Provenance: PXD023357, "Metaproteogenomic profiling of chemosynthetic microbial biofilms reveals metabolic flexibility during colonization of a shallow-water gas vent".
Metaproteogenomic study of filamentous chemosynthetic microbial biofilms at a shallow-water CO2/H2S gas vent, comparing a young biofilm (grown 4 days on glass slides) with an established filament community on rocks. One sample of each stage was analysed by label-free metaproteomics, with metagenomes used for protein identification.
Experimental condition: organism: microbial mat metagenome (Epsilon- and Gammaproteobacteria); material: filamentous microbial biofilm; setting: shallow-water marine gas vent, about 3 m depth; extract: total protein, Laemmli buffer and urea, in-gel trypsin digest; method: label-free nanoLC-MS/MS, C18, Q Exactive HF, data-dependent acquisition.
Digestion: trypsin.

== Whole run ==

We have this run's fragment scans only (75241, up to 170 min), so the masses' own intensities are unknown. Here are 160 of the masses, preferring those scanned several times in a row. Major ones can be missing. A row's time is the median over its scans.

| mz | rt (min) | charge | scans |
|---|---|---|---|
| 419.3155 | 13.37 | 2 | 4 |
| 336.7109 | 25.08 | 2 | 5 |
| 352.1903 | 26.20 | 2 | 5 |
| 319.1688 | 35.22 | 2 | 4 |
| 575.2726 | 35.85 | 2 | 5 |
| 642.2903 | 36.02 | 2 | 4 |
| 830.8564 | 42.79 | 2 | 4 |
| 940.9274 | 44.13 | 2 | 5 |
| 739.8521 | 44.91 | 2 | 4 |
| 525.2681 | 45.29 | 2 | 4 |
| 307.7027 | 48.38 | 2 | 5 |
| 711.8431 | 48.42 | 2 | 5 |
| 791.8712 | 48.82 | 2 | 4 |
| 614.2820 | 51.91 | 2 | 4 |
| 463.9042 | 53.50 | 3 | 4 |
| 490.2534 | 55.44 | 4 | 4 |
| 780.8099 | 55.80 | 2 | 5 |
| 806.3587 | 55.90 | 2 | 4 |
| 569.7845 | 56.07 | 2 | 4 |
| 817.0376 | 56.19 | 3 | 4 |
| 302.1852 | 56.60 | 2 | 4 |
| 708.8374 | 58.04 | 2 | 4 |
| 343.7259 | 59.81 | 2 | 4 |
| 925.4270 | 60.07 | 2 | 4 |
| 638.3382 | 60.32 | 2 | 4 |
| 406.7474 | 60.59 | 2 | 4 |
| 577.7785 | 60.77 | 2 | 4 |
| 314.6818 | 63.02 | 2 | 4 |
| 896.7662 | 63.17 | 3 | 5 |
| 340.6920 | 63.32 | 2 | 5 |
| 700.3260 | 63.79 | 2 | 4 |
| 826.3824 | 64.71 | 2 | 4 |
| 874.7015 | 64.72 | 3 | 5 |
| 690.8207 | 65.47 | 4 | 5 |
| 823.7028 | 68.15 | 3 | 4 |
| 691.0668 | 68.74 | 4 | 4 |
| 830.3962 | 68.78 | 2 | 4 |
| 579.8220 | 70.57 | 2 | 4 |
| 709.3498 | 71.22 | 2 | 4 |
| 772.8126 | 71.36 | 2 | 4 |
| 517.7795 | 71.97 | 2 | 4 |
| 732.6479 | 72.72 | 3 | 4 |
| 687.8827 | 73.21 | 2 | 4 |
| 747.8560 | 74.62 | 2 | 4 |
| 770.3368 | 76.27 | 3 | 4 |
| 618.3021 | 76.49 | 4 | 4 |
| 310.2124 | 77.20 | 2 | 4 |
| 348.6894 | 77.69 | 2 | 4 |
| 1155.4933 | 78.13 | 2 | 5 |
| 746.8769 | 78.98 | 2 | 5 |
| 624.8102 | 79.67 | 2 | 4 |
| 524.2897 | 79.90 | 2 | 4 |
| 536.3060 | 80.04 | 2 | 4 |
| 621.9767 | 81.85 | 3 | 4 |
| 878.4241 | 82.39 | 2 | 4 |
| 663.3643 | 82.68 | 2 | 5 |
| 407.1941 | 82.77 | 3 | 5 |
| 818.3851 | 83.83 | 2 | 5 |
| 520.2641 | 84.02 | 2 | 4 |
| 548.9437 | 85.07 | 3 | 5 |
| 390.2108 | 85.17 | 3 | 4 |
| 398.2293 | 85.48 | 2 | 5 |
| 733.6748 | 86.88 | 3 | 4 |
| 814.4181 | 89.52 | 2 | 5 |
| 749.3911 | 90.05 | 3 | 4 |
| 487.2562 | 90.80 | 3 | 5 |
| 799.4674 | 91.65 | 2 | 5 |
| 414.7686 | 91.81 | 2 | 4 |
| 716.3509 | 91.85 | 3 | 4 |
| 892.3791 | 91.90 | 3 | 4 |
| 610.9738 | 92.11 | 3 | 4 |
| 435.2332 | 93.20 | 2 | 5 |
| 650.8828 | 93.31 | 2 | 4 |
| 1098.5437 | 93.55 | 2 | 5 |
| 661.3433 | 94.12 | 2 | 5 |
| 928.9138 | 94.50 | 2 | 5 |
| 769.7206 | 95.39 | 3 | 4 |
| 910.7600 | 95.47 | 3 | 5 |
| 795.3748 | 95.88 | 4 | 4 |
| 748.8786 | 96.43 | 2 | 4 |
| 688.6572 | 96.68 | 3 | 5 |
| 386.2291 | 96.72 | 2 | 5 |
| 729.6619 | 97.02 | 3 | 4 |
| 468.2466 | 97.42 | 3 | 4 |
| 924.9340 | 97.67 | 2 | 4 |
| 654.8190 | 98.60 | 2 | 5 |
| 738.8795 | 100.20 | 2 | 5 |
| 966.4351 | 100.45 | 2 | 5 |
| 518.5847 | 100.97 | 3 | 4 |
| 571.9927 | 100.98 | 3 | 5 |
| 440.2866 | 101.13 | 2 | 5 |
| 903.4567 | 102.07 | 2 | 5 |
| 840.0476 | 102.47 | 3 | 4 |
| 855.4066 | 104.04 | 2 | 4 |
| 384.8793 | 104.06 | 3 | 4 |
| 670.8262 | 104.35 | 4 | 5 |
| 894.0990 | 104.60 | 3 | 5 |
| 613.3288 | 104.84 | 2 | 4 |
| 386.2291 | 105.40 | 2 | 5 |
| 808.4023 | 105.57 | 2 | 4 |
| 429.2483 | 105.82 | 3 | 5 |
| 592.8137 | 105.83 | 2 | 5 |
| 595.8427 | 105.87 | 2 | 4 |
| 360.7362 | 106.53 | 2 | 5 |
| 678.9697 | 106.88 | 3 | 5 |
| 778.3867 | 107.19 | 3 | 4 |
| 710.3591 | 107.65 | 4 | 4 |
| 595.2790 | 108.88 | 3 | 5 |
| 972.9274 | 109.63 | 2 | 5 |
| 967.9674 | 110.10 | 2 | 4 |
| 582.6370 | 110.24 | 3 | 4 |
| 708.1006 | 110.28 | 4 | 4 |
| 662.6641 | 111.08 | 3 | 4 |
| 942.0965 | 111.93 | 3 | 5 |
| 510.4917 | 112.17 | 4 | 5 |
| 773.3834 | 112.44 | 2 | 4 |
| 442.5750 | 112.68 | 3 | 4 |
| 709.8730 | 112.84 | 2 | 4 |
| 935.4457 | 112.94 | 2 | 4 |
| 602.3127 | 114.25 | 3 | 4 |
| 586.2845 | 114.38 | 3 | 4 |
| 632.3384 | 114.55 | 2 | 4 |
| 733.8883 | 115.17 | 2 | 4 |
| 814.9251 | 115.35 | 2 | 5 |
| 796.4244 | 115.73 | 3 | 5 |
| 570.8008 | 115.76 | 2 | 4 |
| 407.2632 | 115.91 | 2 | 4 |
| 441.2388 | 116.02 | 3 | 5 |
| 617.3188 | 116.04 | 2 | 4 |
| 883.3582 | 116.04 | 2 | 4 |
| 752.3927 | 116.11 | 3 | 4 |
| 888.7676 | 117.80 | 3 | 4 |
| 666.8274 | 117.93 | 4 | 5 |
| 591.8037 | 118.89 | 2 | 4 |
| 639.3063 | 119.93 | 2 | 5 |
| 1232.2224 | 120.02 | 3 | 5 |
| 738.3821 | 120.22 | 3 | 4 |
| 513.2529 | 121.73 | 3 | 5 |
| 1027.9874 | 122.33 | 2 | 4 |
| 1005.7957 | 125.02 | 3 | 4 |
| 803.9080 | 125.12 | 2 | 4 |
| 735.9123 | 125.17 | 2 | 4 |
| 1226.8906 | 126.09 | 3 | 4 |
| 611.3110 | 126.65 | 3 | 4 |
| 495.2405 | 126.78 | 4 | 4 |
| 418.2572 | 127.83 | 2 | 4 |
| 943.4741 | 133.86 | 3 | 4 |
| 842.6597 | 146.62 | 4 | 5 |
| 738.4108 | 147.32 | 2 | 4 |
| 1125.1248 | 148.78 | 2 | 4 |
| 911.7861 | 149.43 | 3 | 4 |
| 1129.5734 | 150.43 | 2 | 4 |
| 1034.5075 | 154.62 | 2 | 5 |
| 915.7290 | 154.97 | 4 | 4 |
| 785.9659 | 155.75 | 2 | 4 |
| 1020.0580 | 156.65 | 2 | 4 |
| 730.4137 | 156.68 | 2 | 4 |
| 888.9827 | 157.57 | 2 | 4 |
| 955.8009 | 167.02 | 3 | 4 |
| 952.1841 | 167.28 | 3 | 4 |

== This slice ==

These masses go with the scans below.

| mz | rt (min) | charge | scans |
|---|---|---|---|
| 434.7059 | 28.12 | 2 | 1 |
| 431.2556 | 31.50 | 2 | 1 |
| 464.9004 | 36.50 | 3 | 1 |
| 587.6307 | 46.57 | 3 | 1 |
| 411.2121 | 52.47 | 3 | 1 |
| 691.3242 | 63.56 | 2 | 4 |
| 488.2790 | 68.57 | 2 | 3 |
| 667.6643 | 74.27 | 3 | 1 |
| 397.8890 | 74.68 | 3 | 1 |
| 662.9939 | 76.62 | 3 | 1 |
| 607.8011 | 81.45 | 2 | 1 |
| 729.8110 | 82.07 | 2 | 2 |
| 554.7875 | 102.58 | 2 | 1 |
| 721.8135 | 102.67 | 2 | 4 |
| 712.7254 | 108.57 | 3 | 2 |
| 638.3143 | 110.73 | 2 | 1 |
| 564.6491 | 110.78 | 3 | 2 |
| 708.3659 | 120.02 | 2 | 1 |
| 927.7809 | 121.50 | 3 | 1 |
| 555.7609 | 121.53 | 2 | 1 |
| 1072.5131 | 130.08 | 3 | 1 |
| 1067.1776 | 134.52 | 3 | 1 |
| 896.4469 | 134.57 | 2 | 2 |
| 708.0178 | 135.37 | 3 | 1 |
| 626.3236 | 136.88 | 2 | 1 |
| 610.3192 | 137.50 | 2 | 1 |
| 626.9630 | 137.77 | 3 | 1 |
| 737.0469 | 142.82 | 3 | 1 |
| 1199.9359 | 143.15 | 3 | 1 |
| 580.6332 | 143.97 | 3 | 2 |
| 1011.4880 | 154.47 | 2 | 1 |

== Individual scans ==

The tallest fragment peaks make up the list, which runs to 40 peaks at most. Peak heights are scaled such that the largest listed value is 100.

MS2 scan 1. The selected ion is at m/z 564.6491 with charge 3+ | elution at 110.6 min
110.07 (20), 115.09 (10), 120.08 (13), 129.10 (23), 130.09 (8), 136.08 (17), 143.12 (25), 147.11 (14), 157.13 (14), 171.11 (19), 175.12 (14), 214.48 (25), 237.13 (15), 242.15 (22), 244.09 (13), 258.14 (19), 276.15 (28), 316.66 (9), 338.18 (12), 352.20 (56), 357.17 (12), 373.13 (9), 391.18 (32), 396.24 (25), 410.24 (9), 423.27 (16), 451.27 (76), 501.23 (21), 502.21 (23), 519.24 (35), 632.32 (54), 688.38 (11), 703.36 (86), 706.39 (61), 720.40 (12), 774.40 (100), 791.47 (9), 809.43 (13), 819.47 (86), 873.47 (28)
Assigned peaks: 147.11 = y1 | 276.15 = y2 | 391.18 = y3 | 519.24 = y4 | 632.32 = y5 | 316.66 = y5++ | 703.36 = y6 | 774.40 = y7 | 873.47 = y8 | 352.20 = b3 | 451.27 = b4 | 706.39 = b7 | 819.47 = b8 | 410.24 = b8++ | 129.10 = y1-H2O | 130.09 = y1-NH3 | 258.14 = y2-H2O | 501.23 = y4-H2O | 502.21 = y4-NH3 | 688.38 = b7-H2O | 423.27 = a4 | 791.47 = a8 | 143.12 = internal-GI-CO | 171.11 = internal-GI | 237.13 = internal-HV | 242.15 = internal-IQ | 244.09 = internal-QD | 338.18 = internal-THV | 357.17 = internal-IQD | 373.13 = internal-QDE | 110.07 = immonium H
Suggested sequence: LTHVPTGIVAAIQDEK - 99%

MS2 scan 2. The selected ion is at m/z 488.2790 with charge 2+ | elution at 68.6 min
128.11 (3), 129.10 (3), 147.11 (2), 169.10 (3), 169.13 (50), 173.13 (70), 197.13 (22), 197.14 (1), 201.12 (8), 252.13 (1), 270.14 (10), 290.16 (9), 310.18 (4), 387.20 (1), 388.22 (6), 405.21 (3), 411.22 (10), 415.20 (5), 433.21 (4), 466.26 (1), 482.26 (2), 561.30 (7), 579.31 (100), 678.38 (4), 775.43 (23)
Assigned peaks: 147.11 = y1 | 310.18 = y2 | 411.22 = y3 | 482.26 = y4 | 579.31 = y5 | 290.16 = y5++ | 678.38 = y6 | 775.43 = y7 | 388.22 = y7++ | 201.12 = b2 | 129.10 = y1-H2O | 561.30 = y5-H2O | 173.13 = a2 | 169.10 = internal-PA | 169.13 = internal-PV-CO | 197.13 = internal-PV | 252.13 = internal-PAT-H2O | 270.14 = internal-PAT | 433.21 = internal-PATY | 466.26 = internal-PVPAT
Suggested sequence: SIPVPATYK - 99%

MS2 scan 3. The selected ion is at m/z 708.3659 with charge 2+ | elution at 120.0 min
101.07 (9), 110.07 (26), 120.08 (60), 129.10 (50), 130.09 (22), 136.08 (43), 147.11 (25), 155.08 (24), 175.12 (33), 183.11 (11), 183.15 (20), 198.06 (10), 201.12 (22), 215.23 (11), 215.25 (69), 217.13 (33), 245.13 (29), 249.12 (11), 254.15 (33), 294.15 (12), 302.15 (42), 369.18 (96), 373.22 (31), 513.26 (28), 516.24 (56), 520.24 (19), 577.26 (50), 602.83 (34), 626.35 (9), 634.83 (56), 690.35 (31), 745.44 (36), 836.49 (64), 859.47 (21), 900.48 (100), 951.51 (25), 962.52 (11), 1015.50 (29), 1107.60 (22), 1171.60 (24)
Assigned peaks: 147.11 = y1 | 294.15 = y2 | 520.24 = y4 | 577.26 = y5 | 690.35 = y6 | 900.48 = y8 | 1015.50 = y9 | 1171.60 = y11 | 634.83 = y12++ | 245.13 = b2 | 302.15 = b3 | 516.24 = b5 | 129.10 = y1-H2O | 130.09 = y1-NH3 | 513.26 = y5-CH4SO | 626.35 = y6-CH4SO | 836.49 = y8-CH4SO | 951.51 = y9-CH4SO | 1107.60 = y11-CH4SO | 602.83 = y12-CH4SO++ | 217.13 = a2 | 155.08 = internal-PG | 254.15 = internal-PGV | 369.18 = internal-PGVD | 120.08 = immonium F
Suggested sequence: FPGVDPILGPEM(+15.99)K - 70%; else FPGVDPLLGPEM(+15.99)K - 30%

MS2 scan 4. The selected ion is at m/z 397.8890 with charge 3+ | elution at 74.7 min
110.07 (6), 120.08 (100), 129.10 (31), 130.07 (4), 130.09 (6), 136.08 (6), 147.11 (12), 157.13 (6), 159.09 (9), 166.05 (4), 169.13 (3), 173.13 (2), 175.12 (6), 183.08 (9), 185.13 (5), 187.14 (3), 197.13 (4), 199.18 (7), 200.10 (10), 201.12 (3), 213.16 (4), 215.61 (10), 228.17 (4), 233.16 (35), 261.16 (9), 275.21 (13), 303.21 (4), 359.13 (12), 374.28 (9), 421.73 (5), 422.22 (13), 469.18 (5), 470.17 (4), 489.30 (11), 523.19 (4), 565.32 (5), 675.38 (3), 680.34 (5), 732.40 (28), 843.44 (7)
Assigned peaks: 147.11 = y1 | 275.21 = y2 | 374.28 = y3 | 489.30 = y4 | 675.38 = y5 | 732.40 = y6 | 261.16 = b2 | 129.10 = y1-H2O | 130.09 = y1-NH3 | 843.44 = y7-NH3 | 421.73 = y7-H2O++ | 422.22 = y7-NH3++ | 233.16 = a2 | 157.13 = internal-IA-CO | 185.13 = internal-IA | 200.10 = internal-AQ | 228.17 = internal-VK | 359.13 = internal-GWD | 120.08 = immonium F | 159.09 = immonium W
Suggested sequence: FIAQGWDVKK - 50%; else FLAQGWDVKK - 50%

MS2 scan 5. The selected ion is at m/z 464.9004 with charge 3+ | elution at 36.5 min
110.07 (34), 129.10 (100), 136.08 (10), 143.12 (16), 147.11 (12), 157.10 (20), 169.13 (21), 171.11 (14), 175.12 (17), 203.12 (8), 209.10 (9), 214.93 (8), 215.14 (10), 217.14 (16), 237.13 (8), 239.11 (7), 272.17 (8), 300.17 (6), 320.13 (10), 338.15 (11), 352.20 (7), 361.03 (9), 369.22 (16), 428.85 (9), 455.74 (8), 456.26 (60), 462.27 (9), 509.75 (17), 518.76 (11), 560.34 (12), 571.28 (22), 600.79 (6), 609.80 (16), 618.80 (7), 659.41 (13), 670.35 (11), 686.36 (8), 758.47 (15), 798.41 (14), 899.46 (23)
Assigned peaks: 175.12 = y1 | 272.17 = y2 | 369.22 = y3 | 456.26 = y4 | 571.28 = y5 | 670.35 = y6 | 798.41 = y7 | 899.46 = y8 | 518.76 = y9++ | 618.80 = y11++ | 157.10 = b2 | 609.80 = b12++ | 352.20 = y3-NH3 | 509.75 = y9-H2O++ | 129.10 = a2 | 209.10 = internal-AH | 239.11 = internal-HT | 320.13 = internal-EAH-H2O | 338.15 = internal-EAH | 110.07 = immonium H
Suggested sequence: GVEAHTQVDSPPR - 99%

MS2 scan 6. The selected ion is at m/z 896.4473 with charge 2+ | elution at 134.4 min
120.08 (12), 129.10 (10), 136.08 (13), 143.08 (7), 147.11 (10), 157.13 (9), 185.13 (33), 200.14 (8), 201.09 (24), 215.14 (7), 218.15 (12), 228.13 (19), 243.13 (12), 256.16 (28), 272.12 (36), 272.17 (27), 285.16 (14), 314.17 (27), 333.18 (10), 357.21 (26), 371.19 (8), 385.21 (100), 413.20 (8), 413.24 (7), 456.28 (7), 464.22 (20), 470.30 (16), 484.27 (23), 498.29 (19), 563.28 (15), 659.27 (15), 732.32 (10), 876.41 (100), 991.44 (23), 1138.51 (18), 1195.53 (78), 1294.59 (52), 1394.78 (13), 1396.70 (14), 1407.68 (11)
Assigned peaks: 147.11 = y1 | 218.15 = y2 | 333.18 = y3 | 464.22 = y4 | 563.28 = y5 | 876.41 = y8 | 991.44 = y9 | 1138.51 = y10 | 1195.53 = y11 | 1294.59 = y12 | 1407.68 = y13 | 185.13 = b2 | 385.21 = b4 | 498.29 = b5 | 129.10 = y1-H2O | 200.14 = y2-H2O | 157.13 = a2 | 357.21 = a4 | 470.30 = a5 | 201.09 = internal-GE(+14.02) | 272.12 = internal-AGE(+14.02) | 314.17 = internal-GE(+14.02)I | 413.20 = internal-PSEV | 413.24 = internal-GE(+14.02)IV | 659.27 = internal-PSEVMD | 120.08 = immonium F
Suggested sequence: IAGE(+14.02)IVGFDPSEVMDAK - 60%; else none of these - 40%

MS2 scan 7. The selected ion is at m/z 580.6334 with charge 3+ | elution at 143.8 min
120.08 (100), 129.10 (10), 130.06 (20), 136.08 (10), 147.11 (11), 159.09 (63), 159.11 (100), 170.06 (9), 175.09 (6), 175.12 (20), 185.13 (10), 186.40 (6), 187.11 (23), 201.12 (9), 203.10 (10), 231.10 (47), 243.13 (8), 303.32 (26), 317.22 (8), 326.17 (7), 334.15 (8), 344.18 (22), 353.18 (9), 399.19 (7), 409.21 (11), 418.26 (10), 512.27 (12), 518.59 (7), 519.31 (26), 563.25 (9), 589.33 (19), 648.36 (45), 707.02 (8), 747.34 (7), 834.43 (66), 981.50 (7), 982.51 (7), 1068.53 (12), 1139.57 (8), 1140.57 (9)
Assigned peaks: 147.11 = y1 | 317.22 = y3 | 159.11 = y3++ | 418.26 = y4 | 519.31 = y5 | 648.36 = y6 | 834.43 = y7 | 981.50 = y8 | 1068.53 = y9 | 201.12 = b2 | 129.10 = y1-H2O | 409.21 = y7-NH3++ | 185.13 = internal-LA | 203.10 = internal-TT | 231.10 = internal-ET | 243.13 = internal-EL | 334.15 = internal-FW | 120.08 = immonium F | 159.09 = immonium W | 982.51 = y8 isotope
Suggested sequence: SIGELATSFWETTGLK - 99%

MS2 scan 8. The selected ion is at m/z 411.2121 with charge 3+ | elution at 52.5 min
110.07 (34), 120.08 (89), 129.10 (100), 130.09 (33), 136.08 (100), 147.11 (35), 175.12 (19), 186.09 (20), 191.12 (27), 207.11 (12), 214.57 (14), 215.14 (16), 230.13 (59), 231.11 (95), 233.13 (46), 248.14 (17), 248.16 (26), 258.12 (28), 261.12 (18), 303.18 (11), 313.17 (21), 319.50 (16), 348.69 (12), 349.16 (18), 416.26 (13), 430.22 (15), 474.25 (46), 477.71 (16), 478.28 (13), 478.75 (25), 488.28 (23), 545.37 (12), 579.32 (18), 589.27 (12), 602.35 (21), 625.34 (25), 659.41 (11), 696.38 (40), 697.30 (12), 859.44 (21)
Assigned peaks: 147.11 = y1 | 488.28 = y4 | 625.34 = y5 | 313.17 = y5++ | 696.38 = y6 | 348.69 = y6++ | 859.44 = y7 | 430.22 = y7++ | 478.75 = y8++ | 319.50 = y8+++ | 129.10 = y1-H2O | 130.09 = y1-NH3 | 258.12 = b2-H2O | 589.27 = b5-H2O | 477.71 = b8-H2O++ | 248.14 = a2 | 233.13 = internal-PY-CO | 261.12 = internal-PY | 697.30 = internal-PYAHNN | 110.07 = immonium H | 120.08 = immonium F | 136.08 = immonium Y
Suggested sequence: QFPYAHNNLK - 99%

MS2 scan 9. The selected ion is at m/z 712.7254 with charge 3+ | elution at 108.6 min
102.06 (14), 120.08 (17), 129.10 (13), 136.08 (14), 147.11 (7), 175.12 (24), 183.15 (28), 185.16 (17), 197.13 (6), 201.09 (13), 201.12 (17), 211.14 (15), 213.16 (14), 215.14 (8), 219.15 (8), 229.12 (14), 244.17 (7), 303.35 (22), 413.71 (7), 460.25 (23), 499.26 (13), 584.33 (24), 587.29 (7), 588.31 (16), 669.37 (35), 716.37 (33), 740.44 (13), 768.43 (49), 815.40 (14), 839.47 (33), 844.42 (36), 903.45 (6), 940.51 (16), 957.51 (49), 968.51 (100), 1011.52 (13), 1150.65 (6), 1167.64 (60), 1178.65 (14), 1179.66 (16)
Assigned peaks: 175.12 = y1 | 460.25 = y4 | 588.31 = y5 | 716.37 = y6 | 844.42 = y7 | 957.51 = y8 | 1167.64 = y10 | 584.33 = y10++ | 499.26 = b4 | 669.37 = b6 | 768.43 = b7 | 839.47 = b8 | 968.51 = b9 | 1178.65 = b11 | 413.71 = y7-H2O++ | 120.08 = b2-NH3++ | 740.44 = a7 | 1150.65 = a11 | 183.15 = internal-PI-CO | 201.09 = internal-AE | 201.12 = internal-LD-CO | 211.14 = internal-PI | 229.12 = internal-LD | 102.06 = immonium E | 1179.66 = b11 isotope
Suggested sequence: RVNELGVAEPIIQQQGLDR isolated at M+1 - 99%

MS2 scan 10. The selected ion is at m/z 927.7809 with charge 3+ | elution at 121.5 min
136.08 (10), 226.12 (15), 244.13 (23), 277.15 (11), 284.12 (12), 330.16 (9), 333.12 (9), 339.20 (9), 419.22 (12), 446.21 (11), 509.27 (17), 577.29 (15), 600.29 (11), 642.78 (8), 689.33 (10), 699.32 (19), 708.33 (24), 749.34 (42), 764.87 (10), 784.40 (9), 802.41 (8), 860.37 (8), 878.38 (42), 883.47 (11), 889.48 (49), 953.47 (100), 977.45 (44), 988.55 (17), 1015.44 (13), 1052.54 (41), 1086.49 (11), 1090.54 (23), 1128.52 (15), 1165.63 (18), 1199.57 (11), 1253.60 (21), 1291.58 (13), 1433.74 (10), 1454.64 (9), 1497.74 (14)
Assigned peaks: 419.22 = y5 | 577.29 = y7 | 749.34 = y9 | 878.38 = y10 | 977.45 = y11 | 1090.54 = y12 | 1253.60 = y13 | 1086.49 = b10 | 1199.57 = b11 | 600.29 = b11++ | 708.33 = b13++ | 764.87 = b14++ | 860.37 = y10-H2O | 699.32 = b13-H2O++ | 244.13 = internal-KD | 277.15 = internal-IY | 284.12 = internal-DPA | 330.16 = internal-LSE | 136.08 = immonium Y
Suggested sequence: LADC(+57.02)QSKDPALSEIYLVEGDSAGGSAK - 90%

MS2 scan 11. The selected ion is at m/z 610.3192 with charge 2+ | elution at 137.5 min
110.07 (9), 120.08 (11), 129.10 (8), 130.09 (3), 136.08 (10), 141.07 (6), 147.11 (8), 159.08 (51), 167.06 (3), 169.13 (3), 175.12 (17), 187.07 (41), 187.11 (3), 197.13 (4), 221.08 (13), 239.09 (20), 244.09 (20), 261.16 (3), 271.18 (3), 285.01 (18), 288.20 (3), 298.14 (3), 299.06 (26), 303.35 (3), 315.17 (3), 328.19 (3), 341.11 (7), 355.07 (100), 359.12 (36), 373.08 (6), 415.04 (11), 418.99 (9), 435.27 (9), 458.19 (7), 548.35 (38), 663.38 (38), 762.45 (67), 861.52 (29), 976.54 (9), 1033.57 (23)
Assigned peaks: 175.12 = y1 | 288.20 = y2 | 435.27 = y3 | 663.38 = y5 | 762.45 = y6 | 861.52 = y7 | 976.54 = y8 | 1033.57 = y9 | 187.07 = b2 | 244.09 = b3 | 359.12 = b4 | 458.19 = b5 | 271.18 = y2-NH3 | 341.11 = b4-H2O | 159.08 = a2 | 261.16 = internal-FL | 328.19 = internal-VVE | 120.08 = immonium F
Suggested sequence: DAGDVVEVFLR - 99%

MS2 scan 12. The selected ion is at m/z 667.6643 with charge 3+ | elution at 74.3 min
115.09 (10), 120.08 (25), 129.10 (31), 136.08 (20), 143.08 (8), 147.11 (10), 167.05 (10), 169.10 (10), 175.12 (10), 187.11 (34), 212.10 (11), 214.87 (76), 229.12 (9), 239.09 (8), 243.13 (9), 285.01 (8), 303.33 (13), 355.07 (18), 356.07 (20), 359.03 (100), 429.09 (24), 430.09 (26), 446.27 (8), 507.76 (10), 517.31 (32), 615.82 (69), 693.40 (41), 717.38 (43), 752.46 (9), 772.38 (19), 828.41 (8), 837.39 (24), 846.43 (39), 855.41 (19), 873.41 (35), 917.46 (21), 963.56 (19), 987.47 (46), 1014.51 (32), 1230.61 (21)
Assigned peaks: 175.12 = y1 | 446.27 = y4 | 517.31 = y5 | 717.38 = y7 | 846.43 = y8 | 917.46 = y9 | 1014.51 = y10 | 507.76 = y10++ | 772.38 = b7 | 873.41 = b8 | 987.47 = b9 | 828.41 = y8-H2O | 855.41 = b8-H2O
Suggested sequence: NRD(+14.02)LMGATNPAEAEAGTIR - 60%; else NR(+14.02)DLMGATNPAEAEAGTIR - 25%; else none of these - 15%

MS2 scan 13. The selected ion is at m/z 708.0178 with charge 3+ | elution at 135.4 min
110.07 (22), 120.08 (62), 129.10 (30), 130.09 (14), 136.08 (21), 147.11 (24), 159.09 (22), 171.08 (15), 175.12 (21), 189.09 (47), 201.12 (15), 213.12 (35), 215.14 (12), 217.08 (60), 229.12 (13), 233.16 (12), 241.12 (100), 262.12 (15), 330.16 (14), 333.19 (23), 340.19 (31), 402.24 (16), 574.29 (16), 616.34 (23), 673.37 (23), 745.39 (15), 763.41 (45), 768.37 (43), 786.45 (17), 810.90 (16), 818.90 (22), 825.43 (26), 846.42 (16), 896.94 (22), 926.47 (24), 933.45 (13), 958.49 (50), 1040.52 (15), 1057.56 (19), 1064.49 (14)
Assigned peaks: 147.11 = y1 | 333.19 = y2 | 810.90 = y13++ | 846.42 = y14++ | 896.94 = y15++ | 217.08 = b2 | 330.16 = b3 | 129.10 = y1-H2O | 130.09 = y1-NH3 | 189.09 = a2 | 159.09 = immonium W
Suggested sequence: SELTATEQEMKDLEIAWK - 90%

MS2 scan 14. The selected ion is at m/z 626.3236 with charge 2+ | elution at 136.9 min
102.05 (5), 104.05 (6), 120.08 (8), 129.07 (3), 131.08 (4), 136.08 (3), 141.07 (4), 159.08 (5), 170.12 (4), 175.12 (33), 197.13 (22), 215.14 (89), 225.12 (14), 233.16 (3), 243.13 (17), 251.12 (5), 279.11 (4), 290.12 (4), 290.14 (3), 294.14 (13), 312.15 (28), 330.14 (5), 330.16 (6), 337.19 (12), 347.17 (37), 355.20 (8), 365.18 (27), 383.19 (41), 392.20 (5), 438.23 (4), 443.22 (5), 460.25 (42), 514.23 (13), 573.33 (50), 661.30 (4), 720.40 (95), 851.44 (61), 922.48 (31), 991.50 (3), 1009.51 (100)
Assigned peaks: 175.12 = y1 | 290.14 = y2 | 347.17 = y3 | 460.25 = y4 | 573.33 = y5 | 720.40 = y6 | 851.44 = y7 | 922.48 = y8 | 1009.51 = y9 | 243.13 = b2 | 330.16 = b3 | 330.14 = y3-NH3 | 443.22 = y4-NH3 | 991.50 = y9-H2O | 225.12 = b2-H2O | 312.15 = b3-H2O | 383.19 = b4-H2O | 514.23 = b5-H2O | 661.30 = b6-H2O | 102.05 = a1 | 215.14 = a2 | 131.08 = internal-SA-CO | 141.07 = internal-SA-H2O | 159.08 = internal-SA | 251.12 = internal-MF-CO | 279.11 = internal-MF | 290.12 = internal-SAM | 392.20 = internal-MFL | 104.05 = immonium M | 120.08 = immonium F
Suggested sequence: ELSAMFLLGDR - 99%

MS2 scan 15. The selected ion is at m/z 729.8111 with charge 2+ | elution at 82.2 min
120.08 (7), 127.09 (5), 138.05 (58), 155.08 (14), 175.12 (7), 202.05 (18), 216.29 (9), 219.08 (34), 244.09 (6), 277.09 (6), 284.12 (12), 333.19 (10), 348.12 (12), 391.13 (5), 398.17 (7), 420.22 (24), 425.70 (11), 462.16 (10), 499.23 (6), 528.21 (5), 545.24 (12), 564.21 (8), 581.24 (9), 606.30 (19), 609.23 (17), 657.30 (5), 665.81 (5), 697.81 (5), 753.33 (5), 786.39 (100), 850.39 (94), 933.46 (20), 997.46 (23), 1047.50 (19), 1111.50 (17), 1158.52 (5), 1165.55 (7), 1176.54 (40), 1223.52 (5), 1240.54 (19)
Assigned peaks: 175.12 = y1 | 333.19 = y3 | 420.22 = y4 | 606.30 = y5 | 753.33 = y6 | 850.39 = y7 | 425.70 = y7++ | 997.46 = y8 | 499.23 = y8++ | 1111.50 = y9 | 1240.54 = y10 | 219.08 = b2 | 348.12 = b3 | 462.16 = b4 | 609.23 = b5 | 786.39 = y7-CH4SO | 933.46 = y8-CH4SO | 1047.50 = y9-CH4SO | 1176.54 = y10-CH4SO | 1223.52 = y10-NH3 | 155.08 = b2-CH4SO | 284.12 = b3-CH4SO | 398.17 = b4-CH4SO | 545.24 = b5-CH4SO | 581.24 = a5 | 697.81 = prec-CH4SO++ | 244.09 = internal-EN | 277.09 = internal-M(+15.99)E | 391.13 = internal-M(+15.99)EN | 120.08 = immonium F
Suggested sequence: AM(+15.99)ENFPM(+15.99)WSGTR - 99%

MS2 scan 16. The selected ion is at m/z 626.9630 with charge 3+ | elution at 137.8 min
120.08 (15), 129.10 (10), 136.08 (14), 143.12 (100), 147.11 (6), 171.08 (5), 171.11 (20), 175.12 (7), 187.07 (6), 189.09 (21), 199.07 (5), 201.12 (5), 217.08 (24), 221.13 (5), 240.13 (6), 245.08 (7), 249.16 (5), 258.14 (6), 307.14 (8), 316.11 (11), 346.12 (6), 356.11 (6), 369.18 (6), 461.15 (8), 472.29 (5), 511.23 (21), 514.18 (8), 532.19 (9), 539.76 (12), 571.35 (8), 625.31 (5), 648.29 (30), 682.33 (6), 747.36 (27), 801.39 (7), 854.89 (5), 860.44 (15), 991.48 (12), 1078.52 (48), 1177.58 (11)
Assigned peaks: 147.11 = y1 | 307.14 = y2 | 511.23 = y4 | 648.29 = y5 | 747.36 = y6 | 860.44 = y7 | 991.48 = y8 | 1078.52 = y9 | 539.76 = y9++ | 1177.58 = y10 | 682.33 = y12++ | 854.89 = y15++ | 171.11 = b2 | 258.14 = b3 | 129.10 = y1-H2O | 240.13 = b3-H2O | 369.18 = b4-H2O | 143.12 = a2 | 187.07 = internal-DA | 189.09 = internal-SE-CO | 199.07 = internal-SE-H2O | 201.12 = internal-IS | 217.08 = internal-SE | 245.08 = internal-ED | 316.11 = internal-EDA | 346.12 = internal-SEE | 461.15 = internal-SEED | 120.08 = immonium F
Suggested sequence: GISEEDAVSMIVHGFC(+57.02)K - 99%

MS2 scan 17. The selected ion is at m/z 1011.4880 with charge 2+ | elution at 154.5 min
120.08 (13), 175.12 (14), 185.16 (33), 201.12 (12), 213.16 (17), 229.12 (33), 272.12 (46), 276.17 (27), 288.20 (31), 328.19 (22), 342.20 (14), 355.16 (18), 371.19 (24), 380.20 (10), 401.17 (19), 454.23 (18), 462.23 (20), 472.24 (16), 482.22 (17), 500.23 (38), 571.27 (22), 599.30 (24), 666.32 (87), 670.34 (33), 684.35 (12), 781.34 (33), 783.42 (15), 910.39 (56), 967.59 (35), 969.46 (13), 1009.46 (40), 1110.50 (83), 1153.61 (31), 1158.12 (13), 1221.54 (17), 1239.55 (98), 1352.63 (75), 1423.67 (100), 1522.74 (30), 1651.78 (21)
Assigned peaks: 175.12 = y1 | 276.17 = y2 | 462.23 = y4 | 666.32 = y6 | 781.34 = y7 | 910.39 = y8 | 1009.46 = y9 | 1110.50 = y10 | 684.35 = b7 | 328.19 = internal-DLV | 342.20 = internal-LVE | 401.17 = internal-VEDG | 120.08 = immonium F
Suggested sequence: GDLVEVALDTVEDGFGETR - 95%

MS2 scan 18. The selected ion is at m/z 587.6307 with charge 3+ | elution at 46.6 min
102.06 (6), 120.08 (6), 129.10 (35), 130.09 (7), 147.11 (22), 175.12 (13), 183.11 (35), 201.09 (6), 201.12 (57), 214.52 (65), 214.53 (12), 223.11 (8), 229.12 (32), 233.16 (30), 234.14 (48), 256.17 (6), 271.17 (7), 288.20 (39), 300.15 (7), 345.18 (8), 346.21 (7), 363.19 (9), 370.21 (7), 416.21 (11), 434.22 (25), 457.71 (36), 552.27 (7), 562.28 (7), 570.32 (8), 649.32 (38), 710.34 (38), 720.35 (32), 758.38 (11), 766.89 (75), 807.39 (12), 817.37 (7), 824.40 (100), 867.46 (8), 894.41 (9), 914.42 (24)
Assigned peaks: 147.11 = y1 | 234.14 = y2 | 363.19 = y3 | 434.22 = y4 | 562.28 = y5 | 649.32 = y6 | 720.35 = y7 | 807.39 = y8 | 894.41 = y9 | 710.34 = y14++ | 766.89 = y15++ | 824.40 = y16++ | 229.12 = b2 | 867.46 = b8 | 129.10 = y1-H2O | 130.09 = y1-NH3 | 345.18 = y3-H2O | 416.21 = y4-H2O | 201.12 = a2 | 201.09 = internal-AE | 102.06 = immonium E
Suggested sequence: LDINRPSASSASQAESK - 99%

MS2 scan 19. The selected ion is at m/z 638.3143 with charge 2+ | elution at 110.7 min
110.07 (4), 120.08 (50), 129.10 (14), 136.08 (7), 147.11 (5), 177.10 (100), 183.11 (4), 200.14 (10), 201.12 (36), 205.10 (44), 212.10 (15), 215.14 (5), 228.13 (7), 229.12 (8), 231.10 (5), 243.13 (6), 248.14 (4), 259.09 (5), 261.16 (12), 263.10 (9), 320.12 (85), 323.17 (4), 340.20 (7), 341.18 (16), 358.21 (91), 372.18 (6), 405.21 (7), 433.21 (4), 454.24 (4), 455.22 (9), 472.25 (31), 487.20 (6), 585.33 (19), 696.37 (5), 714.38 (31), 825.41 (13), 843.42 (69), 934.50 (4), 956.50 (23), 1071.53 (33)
Assigned peaks: 147.11 = y1 | 261.16 = y2 | 358.21 = y3 | 472.25 = y4 | 585.33 = y5 | 714.38 = y6 | 843.42 = y7 | 956.50 = y8 | 1071.53 = y9 | 205.10 = b2 | 320.12 = b3 | 433.21 = b4 | 129.10 = y1-H2O | 340.20 = y3-H2O | 341.18 = y3-NH3 | 454.24 = y4-H2O | 455.22 = y4-NH3 | 696.37 = y6-H2O | 825.41 = y7-H2O | 177.10 = a2 | 405.21 = a4 | 200.14 = internal-LN-CO | 201.12 = internal-DI-CO | 212.10 = internal-NP | 215.14 = internal-IE-CO | 228.13 = internal-LN | 229.12 = internal-DI | 231.10 = internal-EE-CO | 243.13 = internal-IE | 259.09 = internal-EE | 263.10 = internal-FD | 372.18 = internal-IEE | 487.20 = internal-DIEE | 120.08 = immonium F
Suggested sequence: GFDIEELNPNK - 99%

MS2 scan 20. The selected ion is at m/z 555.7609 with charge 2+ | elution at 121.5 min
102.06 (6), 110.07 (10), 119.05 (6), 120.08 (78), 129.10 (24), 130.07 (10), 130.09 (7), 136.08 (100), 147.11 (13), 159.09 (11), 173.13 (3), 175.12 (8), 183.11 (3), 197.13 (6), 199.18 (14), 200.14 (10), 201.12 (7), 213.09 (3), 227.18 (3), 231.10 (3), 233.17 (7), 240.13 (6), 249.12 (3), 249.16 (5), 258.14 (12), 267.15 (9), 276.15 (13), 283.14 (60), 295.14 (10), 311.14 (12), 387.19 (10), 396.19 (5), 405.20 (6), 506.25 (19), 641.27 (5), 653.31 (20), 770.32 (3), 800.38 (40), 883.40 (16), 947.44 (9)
Assigned peaks: 147.11 = y1 | 276.15 = y2 | 405.20 = y3 | 506.25 = y4 | 653.31 = y5 | 800.38 = y6 | 947.44 = y7 | 311.14 = b2 | 129.10 = y1-H2O | 130.09 = y1-NH3 | 258.14 = y2-H2O | 387.19 = y3-H2O | 283.14 = a2 | 213.09 = internal-TE-H2O | 231.10 = internal-TE | 249.12 = internal-FT | 267.15 = internal-FF-CO | 295.14 = internal-FF | 396.19 = internal-FFT | 102.06 = immonium E | 120.08 = immonium F | 136.08 = immonium Y
Suggested sequence: YFFFTEEK - 99%

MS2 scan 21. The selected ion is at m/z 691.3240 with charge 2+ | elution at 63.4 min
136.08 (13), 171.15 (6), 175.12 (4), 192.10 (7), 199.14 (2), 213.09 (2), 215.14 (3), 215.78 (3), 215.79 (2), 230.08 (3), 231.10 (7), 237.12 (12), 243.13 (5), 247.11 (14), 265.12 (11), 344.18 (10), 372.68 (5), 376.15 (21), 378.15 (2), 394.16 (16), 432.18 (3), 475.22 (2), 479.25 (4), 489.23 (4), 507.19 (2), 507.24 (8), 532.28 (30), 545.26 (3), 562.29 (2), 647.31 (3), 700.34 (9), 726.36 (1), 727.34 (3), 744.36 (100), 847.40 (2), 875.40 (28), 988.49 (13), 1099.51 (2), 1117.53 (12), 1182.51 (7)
Assigned peaks: 175.12 = y1 | 532.28 = y5 | 647.31 = y6 | 744.36 = y7 | 372.68 = y7++ | 875.40 = y8 | 988.49 = y9 | 1117.53 = y10 | 265.12 = b2 | 394.16 = b3 | 507.24 = b4 | 726.36 = y7-H2O | 727.34 = y7-NH3 | 1099.51 = y10-H2O | 247.11 = b2-H2O | 376.15 = b3-H2O | 489.23 = b4-H2O | 237.12 = a2 | 479.25 = a4 | 213.09 = internal-PD | 215.14 = internal-EL-CO | 231.10 = internal-TE | 243.13 = internal-EL | 344.18 = internal-TEL | 475.22 = internal-TELM | 136.08 = immonium Y
Suggested sequence: YTELMPDGTAQR - 99%

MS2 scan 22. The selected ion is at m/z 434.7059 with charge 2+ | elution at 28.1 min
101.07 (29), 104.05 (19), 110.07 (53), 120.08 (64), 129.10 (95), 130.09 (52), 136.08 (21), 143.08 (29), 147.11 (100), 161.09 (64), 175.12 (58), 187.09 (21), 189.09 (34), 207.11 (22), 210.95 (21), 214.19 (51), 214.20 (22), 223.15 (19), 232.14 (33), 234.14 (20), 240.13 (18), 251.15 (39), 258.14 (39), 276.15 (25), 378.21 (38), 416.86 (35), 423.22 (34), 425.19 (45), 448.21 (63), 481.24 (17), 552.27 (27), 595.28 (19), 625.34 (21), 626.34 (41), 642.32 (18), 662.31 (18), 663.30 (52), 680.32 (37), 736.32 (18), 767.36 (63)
Assigned peaks: 147.11 = y1 | 276.15 = y2 | 423.22 = y3 | 552.27 = y4 | 680.32 = y5 | 767.36 = y6 | 189.09 = b2 | 129.10 = y1-H2O | 130.09 = y1-NH3 | 258.14 = y2-H2O | 662.31 = y5-H2O | 663.30 = y5-NH3 | 161.09 = a2 | 101.07 = immonium Q | 120.08 = immonium F
Suggested sequence: TSQEFQ(+0.98)K - 99%

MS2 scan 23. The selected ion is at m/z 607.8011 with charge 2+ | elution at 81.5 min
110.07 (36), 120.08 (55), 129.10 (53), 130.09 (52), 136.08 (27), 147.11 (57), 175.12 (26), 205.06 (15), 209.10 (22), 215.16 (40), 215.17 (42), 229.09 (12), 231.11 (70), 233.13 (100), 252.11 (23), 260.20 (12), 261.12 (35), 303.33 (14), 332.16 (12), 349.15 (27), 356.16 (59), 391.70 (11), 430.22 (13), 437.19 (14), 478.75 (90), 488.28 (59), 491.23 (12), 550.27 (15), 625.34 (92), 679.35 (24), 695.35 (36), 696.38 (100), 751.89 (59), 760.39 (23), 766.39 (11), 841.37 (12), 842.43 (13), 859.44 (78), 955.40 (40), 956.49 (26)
Against scan 8, this peptide measures about 17.03 Da lighter. The peaks in common include scan 8's y1, y4, y5, y6, y7, y7++ and y8++.
Assigned peaks: 147.11 = y1 | 260.20 = y2 | 488.28 = y4 | 625.34 = y5 | 696.38 = y6 | 859.44 = y7 | 430.22 = y7++ | 956.49 = y8 | 478.75 = y8++ | 356.16 = b3 | 841.37 = b7 | 955.40 = b8 | 129.10 = y1-H2O | 130.09 = y1-NH3 | 679.35 = y6-NH3 | 231.11 = a2 | 209.10 = internal-AH | 229.09 = internal-NN | 233.13 = internal-PY-CO | 252.11 = internal-HN | 261.12 = internal-PY | 332.16 = internal-PYA | 437.19 = internal-AHNN | 110.07 = immonium H | 120.08 = immonium F | 136.08 = immonium Y
Suggested sequence: (-17.03)-QFPYAHNNLK - 99%

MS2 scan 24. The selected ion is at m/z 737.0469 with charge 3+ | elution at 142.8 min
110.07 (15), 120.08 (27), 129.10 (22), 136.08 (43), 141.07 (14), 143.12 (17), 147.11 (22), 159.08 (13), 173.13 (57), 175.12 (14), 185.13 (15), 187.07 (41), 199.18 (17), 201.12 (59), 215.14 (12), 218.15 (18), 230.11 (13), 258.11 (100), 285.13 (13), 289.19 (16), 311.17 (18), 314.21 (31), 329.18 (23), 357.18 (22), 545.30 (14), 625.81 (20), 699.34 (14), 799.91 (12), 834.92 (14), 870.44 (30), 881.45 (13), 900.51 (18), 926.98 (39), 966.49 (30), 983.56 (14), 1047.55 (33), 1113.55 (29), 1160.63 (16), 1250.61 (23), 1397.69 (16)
Assigned peaks: 147.11 = y1 | 218.15 = y2 | 966.49 = y9 | 1113.55 = y10 | 1250.61 = y11 | 625.81 = y11++ | 1397.69 = y12 | 699.34 = y12++ | 834.92 = y15++ | 870.44 = y16++ | 926.98 = y17++ | 187.07 = b2 | 258.11 = b3 | 357.18 = b4 | 129.10 = y1-H2O | 201.12 = y2-NH3 | 329.18 = y3-NH3 | 159.08 = a2 | 230.11 = a3 | 185.13 = internal-LA | 285.13 = internal-FH | 110.07 = immonium H | 120.08 = immonium F | 136.08 = immonium Y
Suggested sequence: ADAVLAASIFHFAEYSLGQAK - 50%; else ADAVLAASIFHFAEYSIGQAK - 50%

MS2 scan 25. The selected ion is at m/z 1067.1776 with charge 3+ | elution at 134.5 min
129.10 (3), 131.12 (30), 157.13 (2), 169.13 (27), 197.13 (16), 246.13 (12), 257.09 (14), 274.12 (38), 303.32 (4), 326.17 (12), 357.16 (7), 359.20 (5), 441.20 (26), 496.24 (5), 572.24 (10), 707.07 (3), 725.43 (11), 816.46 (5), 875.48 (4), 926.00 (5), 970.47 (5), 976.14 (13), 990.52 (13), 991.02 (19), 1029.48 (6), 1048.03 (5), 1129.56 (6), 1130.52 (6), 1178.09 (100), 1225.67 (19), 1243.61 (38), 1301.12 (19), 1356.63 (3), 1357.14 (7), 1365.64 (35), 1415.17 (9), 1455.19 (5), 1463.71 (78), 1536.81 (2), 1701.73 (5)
Assigned peaks: 359.20 = y3 | 725.43 = y7 | 1225.67 = y11 | 1536.81 = y14 | 875.48 = y16++ | 926.00 = y17++ | 990.52 = y18++ | 1048.03 = y19++ | 1129.56 = y20++ | 1178.09 = y21++ | 1243.61 = y22++ | 1301.12 = y23++ | 1365.64 = y24++ | 1415.17 = y25++ | 1463.71 = y26++ | 976.14 = y26+++ | 1029.48 = y27+++ | 274.12 = b2 | 1356.63 = y24-H2O++ | 1357.14 = y24-NH3++ | 1455.19 = y26-NH3++ | 246.13 = a2 | 169.13 = internal-PV-CO | 197.13 = internal-PV | 326.17 = internal-PVE | 357.16 = internal-C(+57.02)PV | 441.20 = internal-PVED | 572.24 = internal-PVEDM | 991.02 = y18++ isotope
Suggested sequence: IC(+57.02)PVEDMPYDETGRPVDIC(+57.02)LNPLGVPSR - 99%

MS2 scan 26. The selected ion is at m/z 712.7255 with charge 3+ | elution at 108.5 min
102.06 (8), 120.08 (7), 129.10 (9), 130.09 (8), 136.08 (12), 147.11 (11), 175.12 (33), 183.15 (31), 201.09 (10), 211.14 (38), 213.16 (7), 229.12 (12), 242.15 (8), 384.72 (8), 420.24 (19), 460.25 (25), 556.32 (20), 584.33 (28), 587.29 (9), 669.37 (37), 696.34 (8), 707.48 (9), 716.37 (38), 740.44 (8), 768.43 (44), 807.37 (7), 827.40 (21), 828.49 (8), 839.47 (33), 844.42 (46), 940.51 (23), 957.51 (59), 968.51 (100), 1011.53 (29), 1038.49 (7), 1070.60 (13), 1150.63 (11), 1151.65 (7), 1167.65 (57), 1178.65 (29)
Assigned peaks: 175.12 = y1 | 460.25 = y4 | 716.37 = y6 | 844.42 = y7 | 957.51 = y8 | 1070.60 = y9 | 1167.65 = y10 | 584.33 = y10++ | 669.37 = b6 | 768.43 = b7 | 384.72 = b7++ | 839.47 = b8 | 420.24 = b8++ | 968.51 = b9 | 1178.65 = b11 | 827.40 = y7-NH3 | 1150.63 = y10-NH3 | 120.08 = b2-NH3++ | 740.44 = a7 | 940.51 = a9 | 183.15 = internal-PI-CO | 201.09 = internal-AE | 211.14 = internal-PI | 229.12 = internal-LD | 242.15 = internal-IQ | 102.06 = immonium E
Suggested sequence: RVNELGVAEPIIQQQGLDR isolated at M+1 - 99%

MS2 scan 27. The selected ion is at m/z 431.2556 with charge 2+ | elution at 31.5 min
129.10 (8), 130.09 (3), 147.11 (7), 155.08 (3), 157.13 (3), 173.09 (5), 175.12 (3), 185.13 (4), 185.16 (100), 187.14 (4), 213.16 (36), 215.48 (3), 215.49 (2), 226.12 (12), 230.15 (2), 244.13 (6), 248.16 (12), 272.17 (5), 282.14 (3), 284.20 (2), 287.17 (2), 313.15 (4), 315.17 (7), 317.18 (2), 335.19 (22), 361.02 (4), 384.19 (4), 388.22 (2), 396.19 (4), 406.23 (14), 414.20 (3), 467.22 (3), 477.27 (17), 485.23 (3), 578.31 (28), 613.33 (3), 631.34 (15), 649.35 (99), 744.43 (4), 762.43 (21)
Assigned peaks: 147.11 = y1 | 248.16 = y2 | 335.19 = y3 | 406.23 = y4 | 477.27 = y5 | 578.31 = y6 | 649.35 = y7 | 762.43 = y8 | 213.16 = b2 | 284.20 = b3 | 129.10 = y1-H2O | 130.09 = y1-NH3 | 230.15 = y2-H2O | 317.18 = y3-H2O | 388.22 = y4-H2O | 631.34 = y7-H2O | 744.43 = y8-H2O | 185.16 = a2 | 155.08 = internal-AT-H2O | 157.13 = internal-LA-CO | 173.09 = internal-AT | 185.13 = internal-LA | 226.12 = internal-ATA-H2O | 244.13 = internal-ATA | 315.17 = internal-ATAA
Suggested sequence: VLATAASTK - 99%

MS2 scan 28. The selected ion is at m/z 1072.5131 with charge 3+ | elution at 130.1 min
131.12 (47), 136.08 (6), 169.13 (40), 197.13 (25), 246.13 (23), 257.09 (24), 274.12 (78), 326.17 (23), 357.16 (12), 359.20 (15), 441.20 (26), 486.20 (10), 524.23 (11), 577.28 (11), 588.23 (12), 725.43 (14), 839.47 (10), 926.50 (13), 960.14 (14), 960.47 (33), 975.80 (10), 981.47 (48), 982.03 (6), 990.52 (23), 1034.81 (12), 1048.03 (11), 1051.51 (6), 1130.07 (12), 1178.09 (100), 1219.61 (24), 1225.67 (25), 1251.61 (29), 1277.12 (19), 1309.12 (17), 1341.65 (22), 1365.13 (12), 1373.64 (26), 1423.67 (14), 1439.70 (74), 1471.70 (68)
Against scan 25, this peptide measures about 16.01 Da heavier. The peaks in common include scan 25's b2, y3, y7, y11, y18++, y19++ and y21++. Moved by the same mass, divided by the ion's charge: that scan's y22++ to 1251.61, y23++ to 1309.12, y24++ to 1373.64, y26++ to 1471.70, y26+++ to 981.47.
Assigned peaks: 359.20 = y3 | 725.43 = y7 | 839.47 = y8 | 1225.67 = y11 | 990.52 = y18++ | 1048.03 = y19++ | 1178.09 = y21++ | 1251.61 = y22++ | 1309.12 = y23++ | 1373.64 = y24++ | 1471.70 = y26++ | 981.47 = y26+++ | 1034.81 = y27+++ | 274.12 = b2 | 1219.61 = y22-CH4SO++ | 1277.12 = y23-CH4SO++ | 1341.65 = y24-CH4SO++ | 1365.13 = y24-NH3++ | 1439.70 = y26-CH4SO++ | 246.13 = a2 | 169.13 = internal-PV-CO | 197.13 = internal-PV | 326.17 = internal-PVE | 357.16 = internal-C(+57.02)PV | 441.20 = internal-PVED | 486.20 = internal-C(+57.02)PVE | 588.23 = internal-PVEDM(+15.99) | 136.08 = immonium Y
Suggested sequence: IC(+57.02)PVEDM(+15.99)PYDETGRPVDIC(+57.02)LNPLGVPSR - 90%

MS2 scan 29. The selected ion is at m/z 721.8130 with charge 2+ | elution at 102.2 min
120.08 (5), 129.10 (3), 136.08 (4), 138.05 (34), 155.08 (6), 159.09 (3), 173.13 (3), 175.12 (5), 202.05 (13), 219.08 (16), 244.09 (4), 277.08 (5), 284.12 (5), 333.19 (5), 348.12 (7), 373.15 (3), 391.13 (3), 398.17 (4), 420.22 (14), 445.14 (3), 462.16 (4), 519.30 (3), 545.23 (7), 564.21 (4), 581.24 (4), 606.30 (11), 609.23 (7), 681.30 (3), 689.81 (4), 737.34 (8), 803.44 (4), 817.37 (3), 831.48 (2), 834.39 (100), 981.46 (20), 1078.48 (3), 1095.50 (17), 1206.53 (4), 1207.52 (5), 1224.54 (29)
Compared with scan 15, the neutral mass is about 16.00 Da lighter. Recurring here: that scan's b2, b3, b4, b5, y1, y3, y4 and y5. Moved by the same mass: that scan's y6 to 737.34, y7 to 834.39, y8 to 981.46, y9 to 1095.50, y10 to 1224.54.
Assigned peaks: 175.12 = y1 | 333.19 = y3 | 420.22 = y4 | 606.30 = y5 | 737.34 = y6 | 834.39 = y7 | 981.46 = y8 | 1095.50 = y9 | 1224.54 = y10 | 219.08 = b2 | 348.12 = b3 | 462.16 = b4 | 609.23 = b5 | 817.37 = y7-NH3 | 1078.48 = y9-NH3 | 1206.53 = y10-H2O | 1207.52 = y10-NH3 | 155.08 = b2-CH4SO | 284.12 = b3-CH4SO | 398.17 = b4-CH4SO | 445.14 = b4-NH3 | 545.23 = b5-CH4SO | 581.24 = a5 | 689.81 = prec-CH4SO++ | 244.09 = internal-EN | 277.08 = internal-M(+15.99)E | 391.13 = internal-M(+15.99)EN | 120.08 = immonium F | 159.09 = immonium W
Suggested sequence: AM(+15.99)ENFPMWSGTR - 99%

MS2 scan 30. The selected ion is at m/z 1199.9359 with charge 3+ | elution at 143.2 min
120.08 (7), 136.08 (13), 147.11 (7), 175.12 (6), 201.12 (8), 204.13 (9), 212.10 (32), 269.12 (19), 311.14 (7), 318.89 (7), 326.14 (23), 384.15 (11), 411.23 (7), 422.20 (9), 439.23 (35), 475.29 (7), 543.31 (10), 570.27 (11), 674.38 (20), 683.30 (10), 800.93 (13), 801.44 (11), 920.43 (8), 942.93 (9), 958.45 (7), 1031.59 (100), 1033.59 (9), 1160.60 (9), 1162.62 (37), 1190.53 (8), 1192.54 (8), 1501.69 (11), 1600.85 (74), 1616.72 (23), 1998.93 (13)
Assigned peaks: 147.11 = y1 | 204.13 = y2 | 475.29 = y5 | 674.38 = y7 | 1031.59 = y10 | 1162.62 = y11 | 1600.85 = y15 | 800.93 = y15++ | 311.14 = b2 | 1501.69 = b15 | 1616.72 = b16 | 942.93 = b19++ | 212.10 = internal-NP | 269.12 = internal-PNG | 326.14 = internal-PNN | 384.15 = internal-DPNG | 439.23 = internal-IPNN | 570.27 = internal-PNNLM | 120.08 = immonium F | 136.08 = immonium Y
Suggested sequence: YFNPVGAHASGTIGEDPNGIPNNLMPFIAQTAVGK - 90%

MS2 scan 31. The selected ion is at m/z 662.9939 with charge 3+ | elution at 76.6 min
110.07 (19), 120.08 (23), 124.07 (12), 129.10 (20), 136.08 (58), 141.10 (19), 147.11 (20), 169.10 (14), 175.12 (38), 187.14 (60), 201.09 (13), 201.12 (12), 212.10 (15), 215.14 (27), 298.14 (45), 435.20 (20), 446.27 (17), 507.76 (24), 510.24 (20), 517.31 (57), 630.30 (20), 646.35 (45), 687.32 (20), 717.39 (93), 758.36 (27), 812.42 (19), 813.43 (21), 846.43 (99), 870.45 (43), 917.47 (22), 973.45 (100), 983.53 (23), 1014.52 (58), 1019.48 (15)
Assigned peaks: 175.12 = y1 | 446.27 = y4 | 517.31 = y5 | 646.35 = y6 | 717.39 = y7 | 846.43 = y8 | 917.47 = y9 | 1014.52 = y10 | 507.76 = y10++ | 630.30 = b5 | 687.32 = b6 | 758.36 = b7 | 973.45 = b9 | 141.10 = internal-PA-CO | 169.10 = internal-PA | 187.14 = internal-TI-CO | 201.09 = internal-AE | 212.10 = internal-NP | 215.14 = internal-TI | 298.14 = internal-PAE
Suggested sequence: NRDLMGATNPAEAEAGTIR - 99%

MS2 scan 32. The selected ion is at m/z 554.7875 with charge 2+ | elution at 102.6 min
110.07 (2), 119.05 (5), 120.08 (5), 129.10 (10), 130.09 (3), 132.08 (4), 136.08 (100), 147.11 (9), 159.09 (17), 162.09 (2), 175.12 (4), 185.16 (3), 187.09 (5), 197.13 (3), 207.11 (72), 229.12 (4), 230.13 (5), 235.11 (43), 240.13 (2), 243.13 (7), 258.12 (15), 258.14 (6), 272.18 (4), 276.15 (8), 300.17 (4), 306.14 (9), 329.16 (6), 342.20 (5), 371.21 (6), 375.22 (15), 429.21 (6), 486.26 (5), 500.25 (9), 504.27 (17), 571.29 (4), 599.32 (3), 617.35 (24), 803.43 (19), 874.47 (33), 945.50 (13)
Assigned peaks: 147.11 = y1 | 276.15 = y2 | 375.22 = y3 | 504.27 = y4 | 617.35 = y5 | 803.43 = y6 | 874.47 = y7 | 945.50 = y8 | 235.11 = b2 | 306.14 = b3 | 129.10 = y1-H2O | 130.09 = y1-NH3 | 258.14 = y2-H2O | 486.26 = y4-H2O | 300.17 = y5-H2O++ | 207.11 = a2 | 229.12 = internal-EV | 230.13 = internal-AW-CO | 243.13 = internal-LE | 258.12 = internal-AW | 329.16 = internal-AAW | 342.20 = internal-LEV | 371.21 = internal-AWL | 429.21 = internal-WLE | 500.25 = internal-AWLE | 136.08 = immonium Y | 159.09 = immonium W
Suggested sequence: YAAWLEVEK - 99%

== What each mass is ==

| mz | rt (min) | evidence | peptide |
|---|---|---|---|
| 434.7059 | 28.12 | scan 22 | TSQEFQ(+0.98)K |
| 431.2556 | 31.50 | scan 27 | VLATAASTK |
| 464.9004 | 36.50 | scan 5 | GVEAHTQVDSPPR |
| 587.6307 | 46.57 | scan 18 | LDINRPSASSASQAESK |
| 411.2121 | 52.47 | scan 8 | QFPYAHNNLK |
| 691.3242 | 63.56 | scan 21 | YTELMPDGTAQR |
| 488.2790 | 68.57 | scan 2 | SIPVPATYK |
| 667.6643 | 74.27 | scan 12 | NRD(+14.02)LMGATNPAEAEAGTIR (site uncertain) |
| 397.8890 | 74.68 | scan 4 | FIAQGWDVKK (I or L uncertain) |
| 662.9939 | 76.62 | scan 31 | NRDLMGATNPAEAEAGTIR |
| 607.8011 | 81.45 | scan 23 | (-17.03)-QFPYAHNNLK |
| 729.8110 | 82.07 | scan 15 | AM(+15.99)ENFPM(+15.99)WSGTR |
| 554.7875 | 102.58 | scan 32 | YAAWLEVEK |
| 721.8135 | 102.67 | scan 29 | AM(+15.99)ENFPMWSGTR |
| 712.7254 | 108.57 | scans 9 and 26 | RVNELGVAEPIIQQQGLDR isolated at M+1 |
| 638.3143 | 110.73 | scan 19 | GFDIEELNPNK |
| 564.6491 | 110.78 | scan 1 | LTHVPTGIVAAIQDEK |
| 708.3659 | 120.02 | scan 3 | FPGVDPILGPEM(+15.99)K (I or L uncertain) |
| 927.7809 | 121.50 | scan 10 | LADC(+57.02)QSKDPALSEIYLVEGDSAGGSAK |
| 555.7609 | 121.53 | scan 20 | YFFFTEEK |
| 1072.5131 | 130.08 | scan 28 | IC(+57.02)PVEDM(+15.99)PYDETGRPVDIC(+57.02)LNPLGVPSR |
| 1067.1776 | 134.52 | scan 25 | IC(+57.02)PVEDMPYDETGRPVDIC(+57.02)LNPLGVPSR |
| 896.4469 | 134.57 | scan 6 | IAGE(+14.02)IVGFDPSEVMDAK (uncertain) |
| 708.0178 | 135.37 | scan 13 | SELTATEQEMKDLEIAWK |
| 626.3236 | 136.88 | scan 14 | ELSAMFLLGDR |
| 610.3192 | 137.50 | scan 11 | DAGDVVEVFLR |
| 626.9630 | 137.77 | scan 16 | GISEEDAVSMIVHGFC(+57.02)K |
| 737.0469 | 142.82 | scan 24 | ADAVLAASIFHFAEYSLGQAK (I or L uncertain) |
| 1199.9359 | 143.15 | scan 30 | YFNPVGAHASGTIGEDPNGIPNNLMPFIAQTAVGK |
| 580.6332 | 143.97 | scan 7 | SIGELATSFWETTGLK |
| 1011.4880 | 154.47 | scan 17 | GDLVEVALDTVEDGFGETR |